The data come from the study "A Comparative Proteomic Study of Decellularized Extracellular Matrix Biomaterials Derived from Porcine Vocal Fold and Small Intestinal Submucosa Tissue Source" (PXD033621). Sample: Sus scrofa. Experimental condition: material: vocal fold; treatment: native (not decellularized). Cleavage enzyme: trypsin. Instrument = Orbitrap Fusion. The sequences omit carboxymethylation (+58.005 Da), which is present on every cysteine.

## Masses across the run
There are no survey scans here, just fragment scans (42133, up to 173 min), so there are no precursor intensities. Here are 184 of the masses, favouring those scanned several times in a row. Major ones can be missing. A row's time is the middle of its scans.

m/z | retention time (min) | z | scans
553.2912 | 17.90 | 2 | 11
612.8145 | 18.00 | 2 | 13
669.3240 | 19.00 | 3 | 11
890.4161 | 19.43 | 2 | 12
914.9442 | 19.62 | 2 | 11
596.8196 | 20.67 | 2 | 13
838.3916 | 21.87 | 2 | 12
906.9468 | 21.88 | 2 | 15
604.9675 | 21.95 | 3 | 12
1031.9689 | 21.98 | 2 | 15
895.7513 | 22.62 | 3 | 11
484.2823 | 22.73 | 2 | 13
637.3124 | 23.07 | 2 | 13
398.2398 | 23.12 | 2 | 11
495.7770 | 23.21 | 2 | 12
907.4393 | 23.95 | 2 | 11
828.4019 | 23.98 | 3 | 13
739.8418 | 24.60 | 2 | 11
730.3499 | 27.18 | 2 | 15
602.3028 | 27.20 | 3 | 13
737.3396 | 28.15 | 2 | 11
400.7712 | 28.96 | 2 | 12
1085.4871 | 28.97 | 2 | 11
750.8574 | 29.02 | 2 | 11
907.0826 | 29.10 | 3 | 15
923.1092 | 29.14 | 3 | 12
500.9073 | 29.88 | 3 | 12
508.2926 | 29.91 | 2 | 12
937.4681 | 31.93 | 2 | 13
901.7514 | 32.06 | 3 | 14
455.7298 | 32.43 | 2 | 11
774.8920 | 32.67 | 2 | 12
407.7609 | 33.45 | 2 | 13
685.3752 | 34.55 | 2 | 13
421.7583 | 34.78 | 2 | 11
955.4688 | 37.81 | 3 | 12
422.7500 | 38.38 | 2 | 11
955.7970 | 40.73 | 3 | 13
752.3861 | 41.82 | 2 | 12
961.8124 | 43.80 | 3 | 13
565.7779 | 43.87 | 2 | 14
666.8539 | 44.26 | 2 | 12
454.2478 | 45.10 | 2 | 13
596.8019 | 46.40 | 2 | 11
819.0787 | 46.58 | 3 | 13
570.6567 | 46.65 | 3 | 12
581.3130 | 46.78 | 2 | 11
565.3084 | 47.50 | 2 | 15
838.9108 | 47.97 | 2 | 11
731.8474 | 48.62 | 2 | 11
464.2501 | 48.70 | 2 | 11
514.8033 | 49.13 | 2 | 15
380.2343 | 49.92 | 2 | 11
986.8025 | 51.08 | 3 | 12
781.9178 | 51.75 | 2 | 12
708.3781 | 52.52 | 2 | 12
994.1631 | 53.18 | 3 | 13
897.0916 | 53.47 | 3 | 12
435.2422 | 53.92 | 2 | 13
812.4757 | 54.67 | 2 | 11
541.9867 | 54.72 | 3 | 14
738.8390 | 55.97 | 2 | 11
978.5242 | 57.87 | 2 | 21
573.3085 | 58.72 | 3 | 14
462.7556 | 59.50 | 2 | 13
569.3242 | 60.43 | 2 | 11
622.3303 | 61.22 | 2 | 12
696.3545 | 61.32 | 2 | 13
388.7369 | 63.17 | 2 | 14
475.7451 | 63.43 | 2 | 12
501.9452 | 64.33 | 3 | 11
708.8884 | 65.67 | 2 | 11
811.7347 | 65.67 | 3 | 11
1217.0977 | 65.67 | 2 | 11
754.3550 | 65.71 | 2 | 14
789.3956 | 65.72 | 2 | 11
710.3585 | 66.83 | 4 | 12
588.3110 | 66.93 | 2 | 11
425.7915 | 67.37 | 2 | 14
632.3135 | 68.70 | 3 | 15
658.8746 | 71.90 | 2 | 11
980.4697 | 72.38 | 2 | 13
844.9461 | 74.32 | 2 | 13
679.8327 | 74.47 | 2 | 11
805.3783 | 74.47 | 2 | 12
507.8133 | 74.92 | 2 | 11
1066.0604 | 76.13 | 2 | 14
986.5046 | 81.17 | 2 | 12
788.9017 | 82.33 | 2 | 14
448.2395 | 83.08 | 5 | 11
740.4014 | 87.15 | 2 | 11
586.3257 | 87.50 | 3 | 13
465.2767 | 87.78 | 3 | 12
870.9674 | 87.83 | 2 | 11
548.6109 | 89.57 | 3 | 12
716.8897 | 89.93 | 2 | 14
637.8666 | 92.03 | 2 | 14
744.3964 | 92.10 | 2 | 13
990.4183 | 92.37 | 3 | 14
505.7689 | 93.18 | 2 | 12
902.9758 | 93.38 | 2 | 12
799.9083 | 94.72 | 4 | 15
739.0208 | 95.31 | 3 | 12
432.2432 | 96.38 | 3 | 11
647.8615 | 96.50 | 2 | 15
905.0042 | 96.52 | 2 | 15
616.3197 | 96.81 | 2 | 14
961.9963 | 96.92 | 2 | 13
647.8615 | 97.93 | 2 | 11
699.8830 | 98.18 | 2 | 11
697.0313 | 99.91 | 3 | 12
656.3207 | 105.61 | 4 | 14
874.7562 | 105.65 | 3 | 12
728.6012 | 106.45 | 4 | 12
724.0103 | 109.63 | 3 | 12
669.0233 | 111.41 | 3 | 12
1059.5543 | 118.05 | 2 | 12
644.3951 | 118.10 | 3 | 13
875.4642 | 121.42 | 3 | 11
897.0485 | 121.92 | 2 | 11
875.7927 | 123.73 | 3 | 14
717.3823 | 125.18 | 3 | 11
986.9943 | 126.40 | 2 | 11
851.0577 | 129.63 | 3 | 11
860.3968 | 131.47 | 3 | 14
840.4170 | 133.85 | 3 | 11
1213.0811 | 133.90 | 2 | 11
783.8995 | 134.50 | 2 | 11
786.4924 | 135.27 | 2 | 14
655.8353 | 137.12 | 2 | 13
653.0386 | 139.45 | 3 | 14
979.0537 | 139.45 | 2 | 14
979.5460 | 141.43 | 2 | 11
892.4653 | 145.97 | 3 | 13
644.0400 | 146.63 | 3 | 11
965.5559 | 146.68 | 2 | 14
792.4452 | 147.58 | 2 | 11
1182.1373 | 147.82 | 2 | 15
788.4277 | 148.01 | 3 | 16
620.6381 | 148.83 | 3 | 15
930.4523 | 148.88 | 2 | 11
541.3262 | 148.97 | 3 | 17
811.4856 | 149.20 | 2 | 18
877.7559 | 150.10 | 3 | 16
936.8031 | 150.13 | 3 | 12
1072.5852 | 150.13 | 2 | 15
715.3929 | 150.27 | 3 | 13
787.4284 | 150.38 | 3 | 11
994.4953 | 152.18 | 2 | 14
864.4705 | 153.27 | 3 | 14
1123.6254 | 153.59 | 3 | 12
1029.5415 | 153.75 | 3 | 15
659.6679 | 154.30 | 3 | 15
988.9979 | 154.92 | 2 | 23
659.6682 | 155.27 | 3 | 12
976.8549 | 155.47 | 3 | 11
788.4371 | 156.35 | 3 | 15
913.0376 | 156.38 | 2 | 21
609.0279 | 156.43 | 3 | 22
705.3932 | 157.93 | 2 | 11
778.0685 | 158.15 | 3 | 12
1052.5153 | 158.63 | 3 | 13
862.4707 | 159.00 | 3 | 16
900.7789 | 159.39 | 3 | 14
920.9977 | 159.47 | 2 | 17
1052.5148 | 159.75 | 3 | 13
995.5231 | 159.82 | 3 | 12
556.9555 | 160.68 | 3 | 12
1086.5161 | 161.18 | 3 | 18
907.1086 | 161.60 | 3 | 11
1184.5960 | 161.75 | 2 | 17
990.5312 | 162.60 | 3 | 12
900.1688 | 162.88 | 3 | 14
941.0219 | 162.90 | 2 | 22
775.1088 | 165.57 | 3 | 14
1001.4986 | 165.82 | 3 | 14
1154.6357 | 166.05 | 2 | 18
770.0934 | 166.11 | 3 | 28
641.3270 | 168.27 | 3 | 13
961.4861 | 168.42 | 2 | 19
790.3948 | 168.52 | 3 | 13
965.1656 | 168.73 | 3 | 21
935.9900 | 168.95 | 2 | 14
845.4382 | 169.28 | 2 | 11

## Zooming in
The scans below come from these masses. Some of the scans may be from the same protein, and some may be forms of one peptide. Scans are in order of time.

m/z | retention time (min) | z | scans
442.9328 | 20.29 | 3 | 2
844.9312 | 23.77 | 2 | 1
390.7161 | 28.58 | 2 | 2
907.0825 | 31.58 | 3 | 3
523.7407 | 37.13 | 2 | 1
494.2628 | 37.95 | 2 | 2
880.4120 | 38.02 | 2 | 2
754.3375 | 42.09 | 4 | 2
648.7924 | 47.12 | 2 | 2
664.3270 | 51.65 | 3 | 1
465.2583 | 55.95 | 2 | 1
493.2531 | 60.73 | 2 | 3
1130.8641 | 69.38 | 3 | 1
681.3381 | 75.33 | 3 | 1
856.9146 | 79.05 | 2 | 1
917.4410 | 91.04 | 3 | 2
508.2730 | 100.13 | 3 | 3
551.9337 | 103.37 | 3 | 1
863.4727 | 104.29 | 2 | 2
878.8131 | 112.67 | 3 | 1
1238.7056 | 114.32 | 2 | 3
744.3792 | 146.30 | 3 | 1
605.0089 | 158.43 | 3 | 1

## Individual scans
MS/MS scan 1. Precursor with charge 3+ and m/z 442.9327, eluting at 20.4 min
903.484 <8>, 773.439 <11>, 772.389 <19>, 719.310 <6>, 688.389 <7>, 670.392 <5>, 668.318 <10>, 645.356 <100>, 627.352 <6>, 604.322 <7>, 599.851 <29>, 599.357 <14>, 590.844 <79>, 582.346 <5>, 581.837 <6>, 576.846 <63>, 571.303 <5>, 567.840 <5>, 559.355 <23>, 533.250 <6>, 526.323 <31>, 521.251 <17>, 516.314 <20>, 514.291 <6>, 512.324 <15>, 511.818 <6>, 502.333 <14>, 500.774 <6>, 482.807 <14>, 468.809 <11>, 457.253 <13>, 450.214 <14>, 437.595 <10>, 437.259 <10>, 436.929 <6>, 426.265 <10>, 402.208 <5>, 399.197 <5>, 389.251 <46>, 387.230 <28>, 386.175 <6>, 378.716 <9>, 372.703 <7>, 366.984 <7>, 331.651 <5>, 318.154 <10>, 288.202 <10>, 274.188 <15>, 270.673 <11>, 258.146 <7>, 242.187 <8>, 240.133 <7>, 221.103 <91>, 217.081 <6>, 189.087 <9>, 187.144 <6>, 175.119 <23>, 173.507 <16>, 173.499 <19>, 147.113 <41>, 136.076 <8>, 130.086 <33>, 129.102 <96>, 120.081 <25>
Likeliest peptide: no confident match

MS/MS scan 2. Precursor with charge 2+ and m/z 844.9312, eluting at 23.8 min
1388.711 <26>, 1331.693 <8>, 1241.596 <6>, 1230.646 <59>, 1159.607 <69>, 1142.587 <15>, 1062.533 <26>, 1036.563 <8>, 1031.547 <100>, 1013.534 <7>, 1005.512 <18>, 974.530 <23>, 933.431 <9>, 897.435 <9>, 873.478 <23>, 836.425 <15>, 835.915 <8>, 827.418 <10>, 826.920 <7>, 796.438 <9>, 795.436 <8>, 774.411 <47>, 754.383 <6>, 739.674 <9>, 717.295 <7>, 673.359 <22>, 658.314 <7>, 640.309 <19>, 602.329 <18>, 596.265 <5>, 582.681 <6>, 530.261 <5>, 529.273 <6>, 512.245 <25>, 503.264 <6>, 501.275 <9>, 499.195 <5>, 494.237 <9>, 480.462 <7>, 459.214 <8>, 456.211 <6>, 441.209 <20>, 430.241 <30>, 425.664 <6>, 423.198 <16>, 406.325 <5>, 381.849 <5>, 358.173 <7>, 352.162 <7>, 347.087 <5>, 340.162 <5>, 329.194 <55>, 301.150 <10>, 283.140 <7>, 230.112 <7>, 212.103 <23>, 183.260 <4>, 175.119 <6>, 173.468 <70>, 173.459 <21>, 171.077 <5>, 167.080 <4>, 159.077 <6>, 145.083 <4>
Likeliest peptide: ASAAGTAQGTVTATATPGR
Estimated probability: 0.99
From: Myozenin 3 (A0A8D1JR96)
Ion assignments:
y1 +R: 175.119
y3 +PG: 329.194
y4 +T: 430.241
y5 +A: 501.275
y6 +T: 602.329
y7 +A: 673.359
y8 +T: 774.411
y9 +V: 873.478
y10 +T: 974.530
y11 +G: 1031.547
y12 +Q: 1159.607
y13 +A: 1230.646
y14 +T: 1331.693
y15 +G: 1388.711
b2 +AS: 159.077
b3 +A: 230.112
b4 +A: 301.150
b5 +G: 358.173
b6 +T: 459.214
b7 +A: 530.261
b8 +Q: 658.314
y11-H2O: 1013.534
y12-NH3: 1142.587
b3-H2O: 212.103
b4-H2O: 283.140
b5-H2O: 340.162
b6-H2O: 441.209
b7-H2O: 512.245
b8-H2O: 640.309
b11-H2O: 897.435
b15-H2O: 1241.596
precursor-H2O^2+: 835.915
precursor-NH3^2+: 836.425

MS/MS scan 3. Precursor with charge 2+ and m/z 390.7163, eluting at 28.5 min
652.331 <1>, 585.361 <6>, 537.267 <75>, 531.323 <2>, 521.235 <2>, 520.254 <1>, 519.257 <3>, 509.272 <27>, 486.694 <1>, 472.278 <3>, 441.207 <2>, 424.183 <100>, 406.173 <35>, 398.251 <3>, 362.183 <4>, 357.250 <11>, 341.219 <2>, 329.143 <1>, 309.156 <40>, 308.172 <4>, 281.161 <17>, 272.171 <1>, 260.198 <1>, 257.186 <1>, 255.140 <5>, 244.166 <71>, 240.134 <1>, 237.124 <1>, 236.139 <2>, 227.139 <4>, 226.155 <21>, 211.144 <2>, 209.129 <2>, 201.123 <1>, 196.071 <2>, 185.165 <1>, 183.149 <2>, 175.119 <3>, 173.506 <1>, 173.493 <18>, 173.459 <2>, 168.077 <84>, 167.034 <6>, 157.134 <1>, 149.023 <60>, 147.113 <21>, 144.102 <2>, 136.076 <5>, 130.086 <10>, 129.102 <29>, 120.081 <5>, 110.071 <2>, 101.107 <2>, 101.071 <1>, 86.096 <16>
Likeliest peptide: NPPDLPK
Estimated probability: 0.80
From: ATPase family AAA domain-containing protein 5 (ATAD5, A0A8D1DI52), if the peptide is right
Ion assignments:
y1 +K: 147.113
y2 +P: 244.166
y3 +L: 357.250
y4 +D: 472.278
b3 +NPP: 309.156
b4 +D: 424.183
b5 +L: 537.267
y1-H2O: 129.102
y1-NH3: 130.086
y2-H2O: 226.155
y2-NH3: 227.139
b4-H2O: 406.173
b5-H2O: 519.257
a3: 281.161
a5: 509.272
LP-CO internal: 183.149
LP internal: 211.144
imm(L/I): 86.096
imm(K): 101.107

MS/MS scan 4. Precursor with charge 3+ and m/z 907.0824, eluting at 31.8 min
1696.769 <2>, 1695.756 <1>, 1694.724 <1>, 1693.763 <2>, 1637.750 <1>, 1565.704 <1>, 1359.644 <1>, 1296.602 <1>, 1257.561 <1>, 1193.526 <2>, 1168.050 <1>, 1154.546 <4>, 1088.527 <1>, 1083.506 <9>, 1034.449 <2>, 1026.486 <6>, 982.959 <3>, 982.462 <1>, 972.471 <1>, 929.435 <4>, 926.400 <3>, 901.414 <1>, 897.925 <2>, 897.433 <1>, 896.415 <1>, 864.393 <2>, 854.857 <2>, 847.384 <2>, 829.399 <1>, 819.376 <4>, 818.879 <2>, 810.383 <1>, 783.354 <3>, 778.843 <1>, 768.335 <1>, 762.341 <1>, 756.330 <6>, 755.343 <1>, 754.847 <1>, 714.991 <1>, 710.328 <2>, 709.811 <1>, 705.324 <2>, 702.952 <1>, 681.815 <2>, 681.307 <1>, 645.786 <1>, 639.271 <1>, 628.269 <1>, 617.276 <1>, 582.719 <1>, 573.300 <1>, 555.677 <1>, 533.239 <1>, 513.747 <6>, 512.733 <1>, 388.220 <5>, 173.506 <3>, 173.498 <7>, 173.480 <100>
Likeliest peptide: not identified

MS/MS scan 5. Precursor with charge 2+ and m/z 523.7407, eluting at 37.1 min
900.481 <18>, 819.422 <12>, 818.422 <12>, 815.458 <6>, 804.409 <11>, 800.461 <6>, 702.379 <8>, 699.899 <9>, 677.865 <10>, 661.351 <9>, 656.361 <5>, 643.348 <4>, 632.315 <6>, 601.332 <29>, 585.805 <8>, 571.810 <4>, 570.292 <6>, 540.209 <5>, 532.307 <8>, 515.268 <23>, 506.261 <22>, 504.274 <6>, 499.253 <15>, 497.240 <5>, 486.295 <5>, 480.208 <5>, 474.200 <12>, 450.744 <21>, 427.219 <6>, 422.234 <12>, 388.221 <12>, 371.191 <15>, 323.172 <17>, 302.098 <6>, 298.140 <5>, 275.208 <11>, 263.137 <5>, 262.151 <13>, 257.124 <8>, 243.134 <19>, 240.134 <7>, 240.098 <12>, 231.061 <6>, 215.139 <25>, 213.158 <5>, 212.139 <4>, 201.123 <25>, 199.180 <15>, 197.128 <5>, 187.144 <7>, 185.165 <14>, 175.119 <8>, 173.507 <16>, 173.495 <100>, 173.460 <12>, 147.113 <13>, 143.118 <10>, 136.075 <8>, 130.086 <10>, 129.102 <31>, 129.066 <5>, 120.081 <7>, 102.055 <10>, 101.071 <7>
Likeliest peptide: none found

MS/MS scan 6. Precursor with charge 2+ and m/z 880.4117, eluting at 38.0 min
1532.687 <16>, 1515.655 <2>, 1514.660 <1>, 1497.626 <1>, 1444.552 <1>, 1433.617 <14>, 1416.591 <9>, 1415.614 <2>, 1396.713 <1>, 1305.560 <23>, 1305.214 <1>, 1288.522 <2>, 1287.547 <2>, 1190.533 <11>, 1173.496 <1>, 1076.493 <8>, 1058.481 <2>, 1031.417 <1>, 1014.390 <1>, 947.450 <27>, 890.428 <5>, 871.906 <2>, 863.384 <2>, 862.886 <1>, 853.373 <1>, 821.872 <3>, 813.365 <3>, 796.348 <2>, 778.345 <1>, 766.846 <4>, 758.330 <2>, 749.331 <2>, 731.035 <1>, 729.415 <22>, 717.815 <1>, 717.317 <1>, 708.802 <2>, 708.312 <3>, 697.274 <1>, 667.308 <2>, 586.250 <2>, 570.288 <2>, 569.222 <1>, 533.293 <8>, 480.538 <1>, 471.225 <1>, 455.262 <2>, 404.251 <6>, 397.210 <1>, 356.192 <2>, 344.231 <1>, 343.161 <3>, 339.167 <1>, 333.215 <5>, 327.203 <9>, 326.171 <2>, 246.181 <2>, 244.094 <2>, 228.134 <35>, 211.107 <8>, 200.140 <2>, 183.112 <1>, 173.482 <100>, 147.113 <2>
Likeliest peptide: VQVQDNEGCPVEASVK
Estimated probability: 0.99
From: Filamin-A isoform 2 (A0A286ZNR2)
Ion assignments:
y1 +K: 147.113
y2 +V: 246.181
y3 +S: 333.215
y4 +A: 404.251
y5 +E: 533.293
y7 +PV: 729.415
y8 +C: 890.428
y9 +G: 947.450
y10 +E: 1076.493
y11 +N: 1190.533
y12 +D: 1305.560
y13 +Q: 1433.617
y13^2+: 717.317
y14 +V: 1532.687
y14^2+: 766.846
b2 +VQ: 228.134
b3 +V: 327.203
b4 +Q: 455.262
b5 +D: 570.288
b7 +NE: 813.365
b9 +GC: 1031.417
y10-H2O: 1058.481
y11-NH3: 1173.496
y12-H2O: 1287.547
y12-NH3: 1288.522
y13-H2O: 1415.614
y13-NH3: 1416.591
y13-H2O^2+: 708.312
y13-NH3^2+: 708.802
y14-NH3: 1515.655
y14-NH3^2+: 758.330
y15-H2O^2+: 821.872
b2-NH3: 211.107
b6-NH3: 667.308
b7-NH3: 796.348
b8-NH3: 853.373
b9-NH3: 1014.390
b14-NH3: 1497.626
a2: 200.140
precursor-NH3^2+: 871.906
QD internal: 244.094
PVE internal: 326.171
VQD internal: 343.161
QVQ internal: 356.192
PVEA internal: 397.210
y13^2+ isotope: 717.815

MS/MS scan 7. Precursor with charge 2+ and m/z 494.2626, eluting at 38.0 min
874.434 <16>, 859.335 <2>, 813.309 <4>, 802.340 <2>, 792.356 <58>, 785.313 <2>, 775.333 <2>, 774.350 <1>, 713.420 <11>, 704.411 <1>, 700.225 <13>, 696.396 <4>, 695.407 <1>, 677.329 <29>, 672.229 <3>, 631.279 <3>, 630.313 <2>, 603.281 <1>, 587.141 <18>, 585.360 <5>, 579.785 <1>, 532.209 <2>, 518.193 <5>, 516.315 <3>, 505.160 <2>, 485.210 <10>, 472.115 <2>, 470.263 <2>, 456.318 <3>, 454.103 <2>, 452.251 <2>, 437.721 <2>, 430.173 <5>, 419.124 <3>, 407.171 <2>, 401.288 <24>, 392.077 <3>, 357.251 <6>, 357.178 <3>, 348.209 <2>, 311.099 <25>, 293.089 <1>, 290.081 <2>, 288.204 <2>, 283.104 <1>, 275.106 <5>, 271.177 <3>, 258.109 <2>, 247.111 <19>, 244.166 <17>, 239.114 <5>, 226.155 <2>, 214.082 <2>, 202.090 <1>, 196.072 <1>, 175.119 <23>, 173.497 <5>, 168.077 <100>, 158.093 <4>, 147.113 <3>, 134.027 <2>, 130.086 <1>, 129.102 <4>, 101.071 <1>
Likeliest peptide: ICQEVLPK
Estimated probability: 0.99
From: Nipsnap homolog 2 (NIPSNAP2, A0A8D0UQL2)
Ion assignments:
y1 +K: 147.113
y2 +P: 244.166
y3 +L: 357.251
y4 +V: 456.318
y5 +E: 585.360
y6 +Q: 713.420
y7 +C: 874.434
y7^2+: 437.721
b2 +IC: 275.106
b4 +QE: 532.209
b5 +V: 631.279
y1-H2O: 129.102
y1-NH3: 130.086
y2-H2O: 226.155
y6-H2O: 695.407
y6-NH3: 696.396
y6-H2O^2+: 348.209
a2: 247.111
a5: 603.281
QEV internal: 357.178
CQE internal: 419.124
QEVL internal: 470.263
CQEV internal: 518.193
imm(Q): 101.071

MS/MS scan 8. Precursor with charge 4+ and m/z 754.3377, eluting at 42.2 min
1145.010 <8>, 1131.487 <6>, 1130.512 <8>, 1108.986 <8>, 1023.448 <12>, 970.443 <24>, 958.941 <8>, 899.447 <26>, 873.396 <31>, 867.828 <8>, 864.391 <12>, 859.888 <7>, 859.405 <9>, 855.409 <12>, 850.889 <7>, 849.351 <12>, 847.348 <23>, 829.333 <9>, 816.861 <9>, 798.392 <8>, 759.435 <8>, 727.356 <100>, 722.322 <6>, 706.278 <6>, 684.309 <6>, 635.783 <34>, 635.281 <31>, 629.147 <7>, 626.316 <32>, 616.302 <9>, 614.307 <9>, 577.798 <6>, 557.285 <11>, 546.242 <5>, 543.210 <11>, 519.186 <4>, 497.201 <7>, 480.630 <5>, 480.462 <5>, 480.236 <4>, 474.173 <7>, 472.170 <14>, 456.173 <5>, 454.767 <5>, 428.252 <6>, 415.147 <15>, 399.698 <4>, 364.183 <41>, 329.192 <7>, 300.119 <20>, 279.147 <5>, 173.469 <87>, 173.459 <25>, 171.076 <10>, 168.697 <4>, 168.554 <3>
Likeliest peptide: no peptide assigned

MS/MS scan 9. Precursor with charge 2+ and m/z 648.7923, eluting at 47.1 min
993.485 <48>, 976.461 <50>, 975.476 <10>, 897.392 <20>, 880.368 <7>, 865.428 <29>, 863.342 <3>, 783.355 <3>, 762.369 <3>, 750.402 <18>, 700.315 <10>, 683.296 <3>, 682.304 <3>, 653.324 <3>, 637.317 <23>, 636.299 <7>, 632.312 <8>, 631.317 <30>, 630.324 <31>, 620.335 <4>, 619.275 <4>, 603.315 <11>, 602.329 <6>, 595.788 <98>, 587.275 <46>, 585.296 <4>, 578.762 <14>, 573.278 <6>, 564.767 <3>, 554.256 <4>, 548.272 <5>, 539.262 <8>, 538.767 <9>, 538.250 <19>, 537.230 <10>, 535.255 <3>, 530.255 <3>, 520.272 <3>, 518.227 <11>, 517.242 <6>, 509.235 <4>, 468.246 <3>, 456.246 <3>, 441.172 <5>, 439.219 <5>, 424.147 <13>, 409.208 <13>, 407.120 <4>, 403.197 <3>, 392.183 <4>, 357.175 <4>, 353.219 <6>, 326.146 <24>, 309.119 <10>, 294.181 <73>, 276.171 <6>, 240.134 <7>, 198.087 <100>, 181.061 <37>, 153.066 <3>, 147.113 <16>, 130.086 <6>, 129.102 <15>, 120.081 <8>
Likeliest peptide: LKDCPSGEDFK
Estimated probability: 0.99
From: Probable JmjC domain-containing histone demethylation protein 2C (JMJD1C, A0A4X1TTT8)
Ion assignments:
y1 +K: 147.113
y2 +F: 294.181
y3 +D: 409.208
y4 +E: 538.250
y6 +SG: 682.304
b4: 518.227
y1-H2O: 129.102
y1-NH3: 130.086
y2-H2O: 276.171
y3-NH3: 392.183
imm(F): 120.081

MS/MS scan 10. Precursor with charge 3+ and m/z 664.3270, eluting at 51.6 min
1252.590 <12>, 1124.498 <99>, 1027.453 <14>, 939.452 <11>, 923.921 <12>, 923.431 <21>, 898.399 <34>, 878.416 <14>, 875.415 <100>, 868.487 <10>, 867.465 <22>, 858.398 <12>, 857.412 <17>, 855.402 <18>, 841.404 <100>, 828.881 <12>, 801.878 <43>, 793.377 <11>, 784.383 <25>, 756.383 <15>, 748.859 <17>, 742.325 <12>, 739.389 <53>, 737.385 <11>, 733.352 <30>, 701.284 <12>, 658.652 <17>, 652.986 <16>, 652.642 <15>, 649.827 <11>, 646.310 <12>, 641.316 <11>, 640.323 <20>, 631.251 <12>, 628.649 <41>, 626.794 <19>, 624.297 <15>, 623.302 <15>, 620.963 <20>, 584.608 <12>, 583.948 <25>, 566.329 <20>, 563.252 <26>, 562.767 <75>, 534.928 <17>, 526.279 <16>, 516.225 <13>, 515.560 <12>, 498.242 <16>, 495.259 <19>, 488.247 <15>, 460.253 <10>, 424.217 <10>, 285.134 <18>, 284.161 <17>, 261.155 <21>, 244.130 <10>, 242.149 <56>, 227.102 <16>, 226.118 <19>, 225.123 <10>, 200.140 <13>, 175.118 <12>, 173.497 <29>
Likeliest peptide: LQFHNVKPECLEAYNK
Estimated probability: 0.99
From: Nipsnap homolog 2 (NIPSNAP2, A0A8D0UQL2)
Ion assignments:
y2 +NK: 261.155
y3 +Y: 424.217
y4 +A: 495.259
y5 +E: 624.297
y6 +L: 737.385
y7 +C: 898.399
y8 +E: 1027.453
y9 +P: 1124.498
y10 +K: 1252.590
y10^2+: 626.794
y12^2+ +NV: 733.352
y13^2+ +H: 801.878
y13^3+: 534.928
y14^2+ +F: 875.415
y14^3+: 583.948
y15^2+ +Q: 939.452
b2 +LQ: 242.149
b4 +FH: 526.279
b5 +N: 640.323
b6 +V: 739.389
b12^2+: 748.859
b13^2+ +A: 784.383
y2-NH3: 244.130
y13-NH3^2+: 793.377
b2-NH3: 225.123
b5-NH3: 623.302
b14-NH3^2+: 857.412
precursor-NH3^3+: 658.652
PE internal: 227.102
FH internal: 285.134
PECLEA internal: 701.284

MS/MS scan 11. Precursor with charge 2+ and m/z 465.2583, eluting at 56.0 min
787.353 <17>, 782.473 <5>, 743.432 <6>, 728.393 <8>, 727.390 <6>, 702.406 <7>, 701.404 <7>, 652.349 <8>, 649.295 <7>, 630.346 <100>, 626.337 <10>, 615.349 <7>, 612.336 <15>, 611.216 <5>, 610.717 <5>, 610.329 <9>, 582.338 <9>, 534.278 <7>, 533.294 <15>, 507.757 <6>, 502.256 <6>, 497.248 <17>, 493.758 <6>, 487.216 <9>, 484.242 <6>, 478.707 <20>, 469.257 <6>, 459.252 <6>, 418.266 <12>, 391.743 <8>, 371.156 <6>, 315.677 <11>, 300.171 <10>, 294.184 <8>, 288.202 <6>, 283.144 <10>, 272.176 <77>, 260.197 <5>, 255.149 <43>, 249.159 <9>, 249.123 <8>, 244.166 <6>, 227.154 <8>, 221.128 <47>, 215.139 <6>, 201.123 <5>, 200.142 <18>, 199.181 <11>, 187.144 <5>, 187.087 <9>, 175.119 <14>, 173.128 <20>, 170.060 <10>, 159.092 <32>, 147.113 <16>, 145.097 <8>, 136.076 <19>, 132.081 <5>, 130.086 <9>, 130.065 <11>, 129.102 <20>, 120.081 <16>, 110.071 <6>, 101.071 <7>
Likeliest peptide: WLPEKEK
Estimated probability: 0.90
From: Centrosomal protein of 164 kDa (CEP164, A0A287B7J4)
Ion assignments:
y1 +K: 147.113
y4 +EKE: 533.294
y5 +P: 630.346
y5^2+: 315.677
y6 +L: 743.432
b2 +WL: 300.171
y1-H2O: 129.102
y1-NH3: 130.086
y5-H2O: 612.336
a2: 272.176
PEKE internal: 484.242
imm(W): 159.092

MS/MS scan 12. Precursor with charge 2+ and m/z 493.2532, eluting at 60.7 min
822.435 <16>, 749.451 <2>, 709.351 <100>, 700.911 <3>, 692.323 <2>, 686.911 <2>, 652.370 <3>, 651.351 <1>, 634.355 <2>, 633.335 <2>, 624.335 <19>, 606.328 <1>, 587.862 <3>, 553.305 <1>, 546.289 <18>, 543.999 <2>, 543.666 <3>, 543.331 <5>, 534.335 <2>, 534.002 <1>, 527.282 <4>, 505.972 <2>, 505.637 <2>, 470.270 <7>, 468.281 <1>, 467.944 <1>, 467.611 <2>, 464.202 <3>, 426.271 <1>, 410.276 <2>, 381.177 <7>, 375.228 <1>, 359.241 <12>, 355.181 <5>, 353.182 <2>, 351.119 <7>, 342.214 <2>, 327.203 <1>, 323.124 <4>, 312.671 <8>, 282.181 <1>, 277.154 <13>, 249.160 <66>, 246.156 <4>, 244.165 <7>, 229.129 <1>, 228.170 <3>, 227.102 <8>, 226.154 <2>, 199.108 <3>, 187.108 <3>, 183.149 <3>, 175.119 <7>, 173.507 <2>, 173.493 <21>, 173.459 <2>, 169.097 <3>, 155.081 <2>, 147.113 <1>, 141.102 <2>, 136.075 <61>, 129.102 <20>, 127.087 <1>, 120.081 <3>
Likeliest peptide: YIYDNVAK
Estimated probability: 0.95
From: Reticulocalbin-1 (RCN1, A0A4X1SU18)
Ion assignments:
y1 +K: 147.113
y5: 546.289
y6 +Y: 709.351
y6^2+: 355.181
y7 +I: 822.435
b2 +YI: 277.154
y1-H2O: 129.102
y6-NH3: 692.323
a2: 249.160
imm(Y): 136.075

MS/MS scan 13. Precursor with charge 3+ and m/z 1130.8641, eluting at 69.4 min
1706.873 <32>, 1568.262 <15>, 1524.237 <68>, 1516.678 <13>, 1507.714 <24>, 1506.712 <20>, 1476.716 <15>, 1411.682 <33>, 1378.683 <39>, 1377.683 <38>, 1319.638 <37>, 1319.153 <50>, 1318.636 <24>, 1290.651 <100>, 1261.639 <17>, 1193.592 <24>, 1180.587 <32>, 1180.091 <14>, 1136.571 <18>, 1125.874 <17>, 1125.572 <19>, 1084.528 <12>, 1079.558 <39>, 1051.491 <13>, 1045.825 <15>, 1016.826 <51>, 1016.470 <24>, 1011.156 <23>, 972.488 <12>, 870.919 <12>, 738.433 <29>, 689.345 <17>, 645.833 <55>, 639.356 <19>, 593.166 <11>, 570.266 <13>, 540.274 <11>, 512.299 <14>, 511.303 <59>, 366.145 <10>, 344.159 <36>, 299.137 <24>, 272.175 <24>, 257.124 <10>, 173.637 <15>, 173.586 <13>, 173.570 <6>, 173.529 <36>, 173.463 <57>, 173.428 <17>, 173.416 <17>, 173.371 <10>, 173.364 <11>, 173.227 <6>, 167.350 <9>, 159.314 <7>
Likeliest peptide: AANSPEGQNYSSELHVSLESPGGPEDVQPAAPR
Estimated probability: 0.90
From: Myozenin 3 (A0A8D1JR96)
Ion assignments:
y2 +PR: 272.175
y5 +PAA: 511.303
y6 +Q: 639.356
y7 +V: 738.433
y10 +PED: 1079.558
y10^2+: 540.274
y11 +G: 1136.571
y12 +G: 1193.592
y13 +P: 1290.651
y13^2+: 645.833
y14 +S: 1377.683
y14^2+: 689.345
y15 +E: 1506.712
y17 +SL: 1706.873
y23^2+: 1180.091
y24^2+ +Y: 1261.639
y25^2+ +N: 1318.636
y29^2+: 1524.237
b3 +AAN: 257.124
b4 +S: 344.159
b6 +PE: 570.266
y21-NH3^2+: 1084.528
NSP internal: 299.137
y23^2+ isotope: 1180.587
y14 isotope: 1378.683
y15 isotope: 1507.714

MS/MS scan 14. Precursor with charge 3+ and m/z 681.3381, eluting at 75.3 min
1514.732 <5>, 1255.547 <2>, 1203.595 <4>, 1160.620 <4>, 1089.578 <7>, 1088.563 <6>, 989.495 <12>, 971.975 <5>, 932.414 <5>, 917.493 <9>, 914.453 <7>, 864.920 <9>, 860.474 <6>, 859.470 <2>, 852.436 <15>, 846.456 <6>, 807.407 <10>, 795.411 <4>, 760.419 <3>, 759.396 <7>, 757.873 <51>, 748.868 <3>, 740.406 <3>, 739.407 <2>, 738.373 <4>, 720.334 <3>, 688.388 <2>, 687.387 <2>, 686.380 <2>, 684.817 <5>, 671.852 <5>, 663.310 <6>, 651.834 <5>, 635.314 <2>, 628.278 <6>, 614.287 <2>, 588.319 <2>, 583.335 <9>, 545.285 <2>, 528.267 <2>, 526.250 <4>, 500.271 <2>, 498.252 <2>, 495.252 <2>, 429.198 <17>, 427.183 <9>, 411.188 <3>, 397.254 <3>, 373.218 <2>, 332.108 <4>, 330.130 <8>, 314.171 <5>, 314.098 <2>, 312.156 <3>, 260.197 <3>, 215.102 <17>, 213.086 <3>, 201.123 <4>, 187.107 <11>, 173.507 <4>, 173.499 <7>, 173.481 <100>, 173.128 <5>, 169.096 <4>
Likeliest peptide: VDVDVPDVDVHGPDWHLK
Estimated probability: 0.99
From: AHNAK nucleoprotein (AHNAK, A0ABB5UP96)
Ion assignments:
y2 +LK: 260.197
y3 +H: 397.254
y4 +W: 583.335
y6 +PD: 795.411
y7 +G: 852.436
y8 +H: 989.495
y8^2+: 495.252
y9 +V: 1088.563
y10 +D: 1203.595
y11^2+ +V: 651.834
y13 +PD: 1514.732
y13^2+: 757.873
y14^2+ +V: 807.407
y15^2+ +D: 864.920
y16^2+ +V: 914.453
y17^2+ +D: 971.975
b2 +VD: 215.102
b3 +V: 314.171
b4 +D: 429.198
b5 +V: 528.267
y13-H2O^2+: 748.868
b4-H2O: 411.188
a2: 187.107
a5: 500.271
PD internal: 213.086
DVP internal: 312.156
DVD internal: 330.130
DVPD internal: 427.183
PDVDV internal: 526.250
PDVDVH internal: 663.310

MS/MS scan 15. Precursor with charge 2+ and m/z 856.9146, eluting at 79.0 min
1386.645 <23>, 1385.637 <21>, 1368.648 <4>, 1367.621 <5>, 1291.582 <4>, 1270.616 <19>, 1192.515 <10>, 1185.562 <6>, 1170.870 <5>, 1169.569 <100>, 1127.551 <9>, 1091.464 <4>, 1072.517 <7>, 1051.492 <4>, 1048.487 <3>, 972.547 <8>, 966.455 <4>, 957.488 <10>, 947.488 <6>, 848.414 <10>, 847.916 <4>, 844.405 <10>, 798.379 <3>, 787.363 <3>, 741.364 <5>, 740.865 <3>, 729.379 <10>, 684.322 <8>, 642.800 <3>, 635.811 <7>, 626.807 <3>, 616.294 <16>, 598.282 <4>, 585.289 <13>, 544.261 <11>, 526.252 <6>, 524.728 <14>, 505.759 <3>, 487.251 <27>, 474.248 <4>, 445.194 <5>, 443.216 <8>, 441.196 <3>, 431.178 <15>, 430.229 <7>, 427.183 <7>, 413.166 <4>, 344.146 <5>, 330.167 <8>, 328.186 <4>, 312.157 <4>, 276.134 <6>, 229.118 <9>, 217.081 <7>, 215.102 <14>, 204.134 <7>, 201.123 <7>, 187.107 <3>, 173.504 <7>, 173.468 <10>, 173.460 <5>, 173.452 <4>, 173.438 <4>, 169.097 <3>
Likeliest peptide: VDIDTPDLDIEGPEGK
Estimated probability: 0.99
From: AHNAK nucleoprotein (AHNAK, A0ABB5UP96)
Ion assignments:
y2 +GK: 204.134
y4 +PE: 430.229
y5 +G: 487.251
y6 +E: 616.294
y7 +I: 729.379
y8 +D: 844.405
y9 +L: 957.488
y10 +D: 1072.517
y11 +P: 1169.569
y11^2+: 585.289
y12 +T: 1270.616
y12^2+: 635.811
y13 +D: 1385.637
b2 +VD: 215.102
b3 +I: 328.186
b4 +D: 443.216
b5 +T: 544.261
y6-H2O: 598.282
y12-H2O^2+: 626.807
y13-H2O: 1367.621
y13-H2O^2+: 684.322
y14-H2O^2+: 740.865
y15-H2O^2+: 798.379
b5-H2O: 526.252
a2: 187.107
precursor-H2O^2+: 847.916
DI-CO internal: 201.123
DT internal: 217.081
DI internal: 229.118
IDT-H2O internal: 312.157
IDT internal: 330.167
DID internal: 344.146
EGPE internal: 413.166
PDLD internal: 441.196
DIDT internal: 445.194
y14-H2O^2+ isotope: 741.364
y13 isotope: 1386.645

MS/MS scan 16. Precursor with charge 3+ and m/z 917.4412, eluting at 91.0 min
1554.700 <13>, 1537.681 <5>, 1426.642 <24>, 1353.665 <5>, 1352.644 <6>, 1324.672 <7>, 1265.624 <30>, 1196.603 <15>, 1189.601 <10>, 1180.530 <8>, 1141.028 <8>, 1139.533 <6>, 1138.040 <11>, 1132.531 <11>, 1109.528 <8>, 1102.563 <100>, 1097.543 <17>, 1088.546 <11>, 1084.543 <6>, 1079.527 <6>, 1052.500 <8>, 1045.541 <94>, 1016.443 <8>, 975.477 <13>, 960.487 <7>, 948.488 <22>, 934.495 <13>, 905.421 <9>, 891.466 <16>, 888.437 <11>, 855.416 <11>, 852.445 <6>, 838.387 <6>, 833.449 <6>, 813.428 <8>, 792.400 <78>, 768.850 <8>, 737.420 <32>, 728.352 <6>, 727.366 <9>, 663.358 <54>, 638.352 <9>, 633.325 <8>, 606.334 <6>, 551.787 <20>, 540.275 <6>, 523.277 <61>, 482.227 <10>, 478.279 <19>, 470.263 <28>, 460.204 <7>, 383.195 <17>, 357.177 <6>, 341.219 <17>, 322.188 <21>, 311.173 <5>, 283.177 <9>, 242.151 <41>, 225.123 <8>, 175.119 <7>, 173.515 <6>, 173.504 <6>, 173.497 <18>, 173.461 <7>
Likeliest peptide: LQVEPAVDTSGVQCYGPGVEGQGVFR
Estimated probability: 0.99
From: Filamin-A isoform 2 (A0A286ZNR2)
Ion assignments:
y1 +R: 175.119
y2 +F: 322.188
y4 +GV: 478.279
y5 +Q: 606.334
y6 +G: 663.358
y7 +E: 792.400
y8 +V: 891.466
y9 +G: 948.488
y10 +P: 1045.541
y10^2+: 523.277
y11 +G: 1102.563
y11^2+: 551.787
y12 +Y: 1265.624
y12^2+: 633.325
y13 +C: 1426.642
y14 +Q: 1554.700
y22^2+: 1141.028
b2 +LQ: 242.151
b3 +V: 341.219
b4 +E: 470.263
b6 +PA: 638.352
b7 +V: 737.420
b8 +D: 852.445
b11 +TSG: 1097.543
b12 +V: 1196.603
b13 +Q: 1324.672
y11-H2O: 1084.543
y14-NH3: 1537.681
y14-H2O^2+: 768.850
y22-NH3^2+: 1132.531
b2-NH3: 225.123
b11-H2O: 1079.527
GPGV internal: 311.173
QVE internal: 357.177
PAVD internal: 383.195

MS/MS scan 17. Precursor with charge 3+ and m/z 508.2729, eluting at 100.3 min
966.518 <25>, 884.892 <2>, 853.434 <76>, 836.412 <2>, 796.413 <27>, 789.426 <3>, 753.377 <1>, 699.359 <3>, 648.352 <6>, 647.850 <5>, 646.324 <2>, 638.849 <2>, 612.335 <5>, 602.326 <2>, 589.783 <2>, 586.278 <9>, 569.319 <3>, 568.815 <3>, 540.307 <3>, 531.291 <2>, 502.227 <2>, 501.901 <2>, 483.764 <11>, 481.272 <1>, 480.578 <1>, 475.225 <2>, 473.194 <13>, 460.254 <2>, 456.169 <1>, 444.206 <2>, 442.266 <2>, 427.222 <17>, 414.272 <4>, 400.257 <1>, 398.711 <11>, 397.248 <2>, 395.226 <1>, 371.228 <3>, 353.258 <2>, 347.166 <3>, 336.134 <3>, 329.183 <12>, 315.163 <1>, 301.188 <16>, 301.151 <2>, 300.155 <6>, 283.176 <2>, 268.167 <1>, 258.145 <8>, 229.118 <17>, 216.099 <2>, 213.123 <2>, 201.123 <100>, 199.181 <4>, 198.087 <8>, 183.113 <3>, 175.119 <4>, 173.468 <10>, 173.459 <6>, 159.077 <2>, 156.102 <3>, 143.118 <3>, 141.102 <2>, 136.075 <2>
Likeliest peptide: DIASGLIGPLIHCR
Estimated probability: 0.99
From: Ceruloplasmin (I3VKE6)
Ion assignments:
y1 +R: 175.119
y2 +C: 336.134
y3 +H: 473.194
y4 +I: 586.278
y5 +L: 699.359
y6 +P: 796.413
y6^2+: 398.711
y7 +G: 853.434
y7^2+: 427.222
y8 +I: 966.518
y8^2+: 483.764
y9^2+ +L: 540.307
y10^2+ +G: 568.815
y11^2+ +S: 612.335
y12^2+ +A: 647.850
b2 +DI: 229.118
b3 +A: 300.155
b5 +SG: 444.206
y3-NH3: 456.169
y7-NH3: 836.412
y12-H2O^2+: 638.849
a2: 201.123
AS internal: 159.077
ASG-H2O internal: 198.087
ASG internal: 216.099
SGL internal: 258.145
IGP internal: 268.167
IASG internal: 329.183
SGLI internal: 371.228
y10^2+ isotope: 569.319
y12^2+ isotope: 648.352

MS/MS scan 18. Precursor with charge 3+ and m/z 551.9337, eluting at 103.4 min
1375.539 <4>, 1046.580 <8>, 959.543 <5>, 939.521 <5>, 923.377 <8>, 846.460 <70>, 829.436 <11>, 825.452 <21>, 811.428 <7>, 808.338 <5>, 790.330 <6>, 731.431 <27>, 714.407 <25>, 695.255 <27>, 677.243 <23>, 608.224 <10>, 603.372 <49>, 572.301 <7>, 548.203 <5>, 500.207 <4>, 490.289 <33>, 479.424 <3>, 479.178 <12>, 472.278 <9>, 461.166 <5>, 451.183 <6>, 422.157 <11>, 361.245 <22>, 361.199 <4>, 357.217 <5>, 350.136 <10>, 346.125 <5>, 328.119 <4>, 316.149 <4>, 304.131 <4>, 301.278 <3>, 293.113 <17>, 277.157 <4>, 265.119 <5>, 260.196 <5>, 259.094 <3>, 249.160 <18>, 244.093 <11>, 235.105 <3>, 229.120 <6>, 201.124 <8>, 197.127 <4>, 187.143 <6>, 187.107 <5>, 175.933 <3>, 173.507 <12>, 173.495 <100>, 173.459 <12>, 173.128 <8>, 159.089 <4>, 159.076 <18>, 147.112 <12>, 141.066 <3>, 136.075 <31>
Likeliest peptide: no peptide assigned

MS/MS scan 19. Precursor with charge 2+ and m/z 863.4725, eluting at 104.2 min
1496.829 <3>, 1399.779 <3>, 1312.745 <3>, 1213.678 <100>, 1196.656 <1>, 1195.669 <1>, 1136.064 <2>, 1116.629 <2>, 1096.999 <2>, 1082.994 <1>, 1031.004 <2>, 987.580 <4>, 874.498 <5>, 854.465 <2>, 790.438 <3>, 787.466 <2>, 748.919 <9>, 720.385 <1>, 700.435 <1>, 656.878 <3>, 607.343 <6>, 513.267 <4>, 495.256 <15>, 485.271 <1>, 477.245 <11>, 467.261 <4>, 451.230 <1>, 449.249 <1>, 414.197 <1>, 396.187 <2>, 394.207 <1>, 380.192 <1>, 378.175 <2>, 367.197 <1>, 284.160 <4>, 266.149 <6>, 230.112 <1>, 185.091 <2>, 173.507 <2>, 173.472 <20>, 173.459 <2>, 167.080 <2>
Likeliest peptide: AGTPSVPELSSGLELLR
Estimated probability: 0.99
From: Myozenin 3 (A0A8D1JR96)
Ion assignments:
y6: 700.435
y7 +S: 787.466
y8 +S: 874.498
y9 +L: 987.580
y10 +E: 1116.629
y11 +P: 1213.678
y11^2+: 607.343
y12 +V: 1312.745
y12^2+: 656.878
y13 +S: 1399.779
y14 +P: 1496.829
y14^2+: 748.919
b3 +AGT: 230.112
b5 +PS: 414.197
b6 +V: 513.267
y11-H2O: 1195.669
y11-NH3: 1196.656
y15-H2O^2+: 790.438
b5-H2O: 396.187
b6-H2O: 495.256
a6: 485.271
precursor-H2O^2+: 854.465
PS-H2O internal: 167.080
PS internal: 185.091
PSV-H2O internal: 266.149
PSV internal: 284.160

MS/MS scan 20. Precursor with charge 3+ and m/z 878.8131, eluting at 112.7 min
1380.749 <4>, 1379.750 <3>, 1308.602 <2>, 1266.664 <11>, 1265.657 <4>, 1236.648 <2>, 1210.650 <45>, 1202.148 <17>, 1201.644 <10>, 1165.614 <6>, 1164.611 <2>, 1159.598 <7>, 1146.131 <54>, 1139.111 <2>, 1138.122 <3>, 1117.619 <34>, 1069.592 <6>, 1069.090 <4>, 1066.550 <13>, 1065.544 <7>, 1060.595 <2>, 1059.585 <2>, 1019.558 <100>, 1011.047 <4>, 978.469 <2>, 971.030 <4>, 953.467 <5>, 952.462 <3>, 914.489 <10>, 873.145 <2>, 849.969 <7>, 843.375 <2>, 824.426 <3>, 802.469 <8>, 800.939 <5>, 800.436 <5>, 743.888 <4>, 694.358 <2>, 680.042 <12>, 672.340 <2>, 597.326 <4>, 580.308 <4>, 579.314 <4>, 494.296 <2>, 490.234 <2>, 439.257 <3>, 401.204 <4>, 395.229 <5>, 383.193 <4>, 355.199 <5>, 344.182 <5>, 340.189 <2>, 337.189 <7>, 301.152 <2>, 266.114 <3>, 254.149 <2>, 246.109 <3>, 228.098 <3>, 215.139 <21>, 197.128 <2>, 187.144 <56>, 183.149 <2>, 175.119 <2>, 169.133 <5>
Likeliest peptide: TLEGPVPLEVIVIDQNDNRPIFR
Estimated probability: 0.99
From: Cadherin-13 (CDH13, A0A8D0JU15)
Ion assignments:
y1 +R: 175.119
y6: 802.469
y9 +QND: 1159.598
y9^2+: 580.308
y11^2+ +ID: 694.358
y12^2+ +V: 743.888
y13^2+ +I: 800.436
y14^2+ +V: 849.969
y15^2+ +E: 914.489
y16^2+ +L: 971.030
y17^2+ +P: 1019.558
y18^2+ +V: 1069.090
y19^2+ +P: 1117.619
y20^2+ +G: 1146.131
y21^2+ +E: 1210.650
b2 +TL: 215.139
b3 +E: 344.182
b4 +G: 401.204
b6 +PV: 597.326
y17-NH3^2+: 1011.047
y21-H2O^2+: 1201.644
y21-NH3^2+: 1202.148
b2-H2O: 197.128
b4-H2O: 383.193
b6-H2O: 579.314
a2: 187.144
precursor-NH3^3+: 873.145
GPV internal: 254.149
PLE internal: 340.189
VPLE internal: 439.257
y13^2+ isotope: 800.939
y18^2+ isotope: 1069.592

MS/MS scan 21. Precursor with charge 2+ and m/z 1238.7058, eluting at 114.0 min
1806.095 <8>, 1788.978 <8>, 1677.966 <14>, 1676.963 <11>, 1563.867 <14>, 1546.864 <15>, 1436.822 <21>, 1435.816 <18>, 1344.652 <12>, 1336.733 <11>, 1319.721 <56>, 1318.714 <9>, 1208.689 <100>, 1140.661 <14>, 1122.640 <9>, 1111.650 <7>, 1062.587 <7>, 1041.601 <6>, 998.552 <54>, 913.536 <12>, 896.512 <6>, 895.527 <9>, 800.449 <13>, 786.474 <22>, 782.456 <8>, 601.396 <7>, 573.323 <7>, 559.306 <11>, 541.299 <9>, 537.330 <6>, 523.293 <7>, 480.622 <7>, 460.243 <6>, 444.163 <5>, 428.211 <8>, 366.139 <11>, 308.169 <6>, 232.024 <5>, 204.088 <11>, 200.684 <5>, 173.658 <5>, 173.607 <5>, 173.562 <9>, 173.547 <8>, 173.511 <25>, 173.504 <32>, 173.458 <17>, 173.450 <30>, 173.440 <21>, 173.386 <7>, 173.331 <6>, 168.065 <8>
Likeliest peptide: LQGLGHPPLHRLRSSSLPGVQAR
Estimated probability: 0.60
Other candidates: VTSASILQLQVQPLPNGQELLVK isolated at M+1 (confidence 0.20)
From: Tensin-1 (A0A8D1N1F4), if the peptide is right
Ion assignments under the best match:
y14: 1563.867
y14^2+: 782.456
y15 +L: 1676.963
b8: 800.449
b9 +L: 913.536
y14-NH3: 1546.864
b9-H2O: 895.527
b9-NH3: 896.512
y15 isotope: 1677.966

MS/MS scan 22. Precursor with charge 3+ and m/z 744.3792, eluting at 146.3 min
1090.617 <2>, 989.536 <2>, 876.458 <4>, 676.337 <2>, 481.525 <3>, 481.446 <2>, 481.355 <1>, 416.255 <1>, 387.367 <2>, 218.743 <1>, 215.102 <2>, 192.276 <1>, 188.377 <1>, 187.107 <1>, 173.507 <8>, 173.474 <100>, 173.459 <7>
Likeliest peptide: DVVEN(+0.98)GEAVVQTLSLMEQLR
Estimated probability: 0.80
From: Glutamine--tRNA ligase (QARS1, A0A8D1LML5), if the peptide is right
Ion assignments:
y3 +QLR: 416.255
y5 +ME: 676.337
y7 +SL: 876.458
y8 +L: 989.536
b2 +DV: 215.102
a2: 187.107

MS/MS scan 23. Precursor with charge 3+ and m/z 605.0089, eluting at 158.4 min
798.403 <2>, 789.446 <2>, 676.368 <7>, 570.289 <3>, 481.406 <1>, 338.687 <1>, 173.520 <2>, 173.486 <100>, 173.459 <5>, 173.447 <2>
Likeliest peptide: HEPLAKIILFSNQFR
Estimated probability: 0.60
From: Calcium binding protein 39 like (CAB39L, A0A8D2C694), if the peptide is right
Ion assignments:
y6: 798.403
b6: 676.368
b6^2+: 338.687
b7 +I: 789.446

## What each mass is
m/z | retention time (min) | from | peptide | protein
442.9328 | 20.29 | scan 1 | no label | -
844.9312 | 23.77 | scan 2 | ASAAGTAQGTVTATATPGR | Myozenin 3 (A0A8D1JR96)
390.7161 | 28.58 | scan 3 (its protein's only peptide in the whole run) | NPPDLPK (uncertain) | ATAD5, if the peptide is right (rests on one peptide)
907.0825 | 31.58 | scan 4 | no label | -
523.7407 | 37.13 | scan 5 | no label | -
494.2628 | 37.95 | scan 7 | ICQEVLPK | NIPSNAP2
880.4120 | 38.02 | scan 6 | VQVQDNEGCPVEASVK | Filamin-A isoform 2 (A0A286ZNR2)
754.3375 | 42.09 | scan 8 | no label | -
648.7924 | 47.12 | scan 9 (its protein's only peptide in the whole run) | LKDCPSGEDFK | JMJD1C (rests on one peptide)
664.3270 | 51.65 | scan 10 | LQFHNVKPECLEAYNK | NIPSNAP2
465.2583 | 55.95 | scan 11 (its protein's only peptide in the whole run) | WLPEKEK | CEP164 (rests on one peptide)
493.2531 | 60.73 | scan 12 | YIYDNVAK | RCN1
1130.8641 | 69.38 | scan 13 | AANSPEGQNYSSELHVSLESPGGPEDVQPAAPR | Myozenin 3 (A0A8D1JR96)
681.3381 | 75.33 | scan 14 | VDVDVPDVDVHGPDWHLK | AHNAK
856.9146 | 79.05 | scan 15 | VDIDTPDLDIEGPEGK | AHNAK
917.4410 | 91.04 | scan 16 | LQVEPAVDTSGVQCYGPGVEGQGVFR | Filamin-A isoform 2 (A0A286ZNR2)
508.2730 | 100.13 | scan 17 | DIASGLIGPLIHCR | Ceruloplasmin (I3VKE6)
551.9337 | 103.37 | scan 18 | no label | -
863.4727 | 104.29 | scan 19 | AGTPSVPELSSGLELLR | Myozenin 3 (A0A8D1JR96)
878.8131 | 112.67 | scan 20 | TLEGPVPLEVIVIDQNDNRPIFR | CDH13
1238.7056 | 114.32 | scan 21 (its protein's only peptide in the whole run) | LQGLGHPPLHRLRSSSLPGVQAR (uncertain) | Tensin-1 (A0A8D1N1F4), if the peptide is right (rests on one peptide)
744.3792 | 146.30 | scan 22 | DVVEN(+0.98)GEAVVQTLSLMEQLR (uncertain) | QARS1, if the peptide is right
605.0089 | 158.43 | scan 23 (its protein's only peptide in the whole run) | HEPLAKIILFSNQFR (uncertain) | CAB39L, if the peptide is right (rests on one peptide)

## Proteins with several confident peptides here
- Scans 2, 13 and 19: 3 peptides of Myozenin 3 (A0A8D1JR96). These scans cover residues 89-140 and 224-240 of its 262 residues.
- Scans 6 and 16: 2 peptides of Filamin-A isoform 2 (A0A286ZNR2). These scans cover residues 709-724 and 1247-1272 of its 2647 residues.
- Scans 7 and 10: 2 peptides of Nipsnap homolog 2 (NIPSNAP2, A0A8D0UQL2). These scans cover residues 76-99 of its 344 residues.
- Scans 14 and 15: 2 peptides of AHNAK nucleoprotein (AHNAK, A0ABB5UP96). These scans cover residues 731-748 and 2131-2146 of its 6127 residues.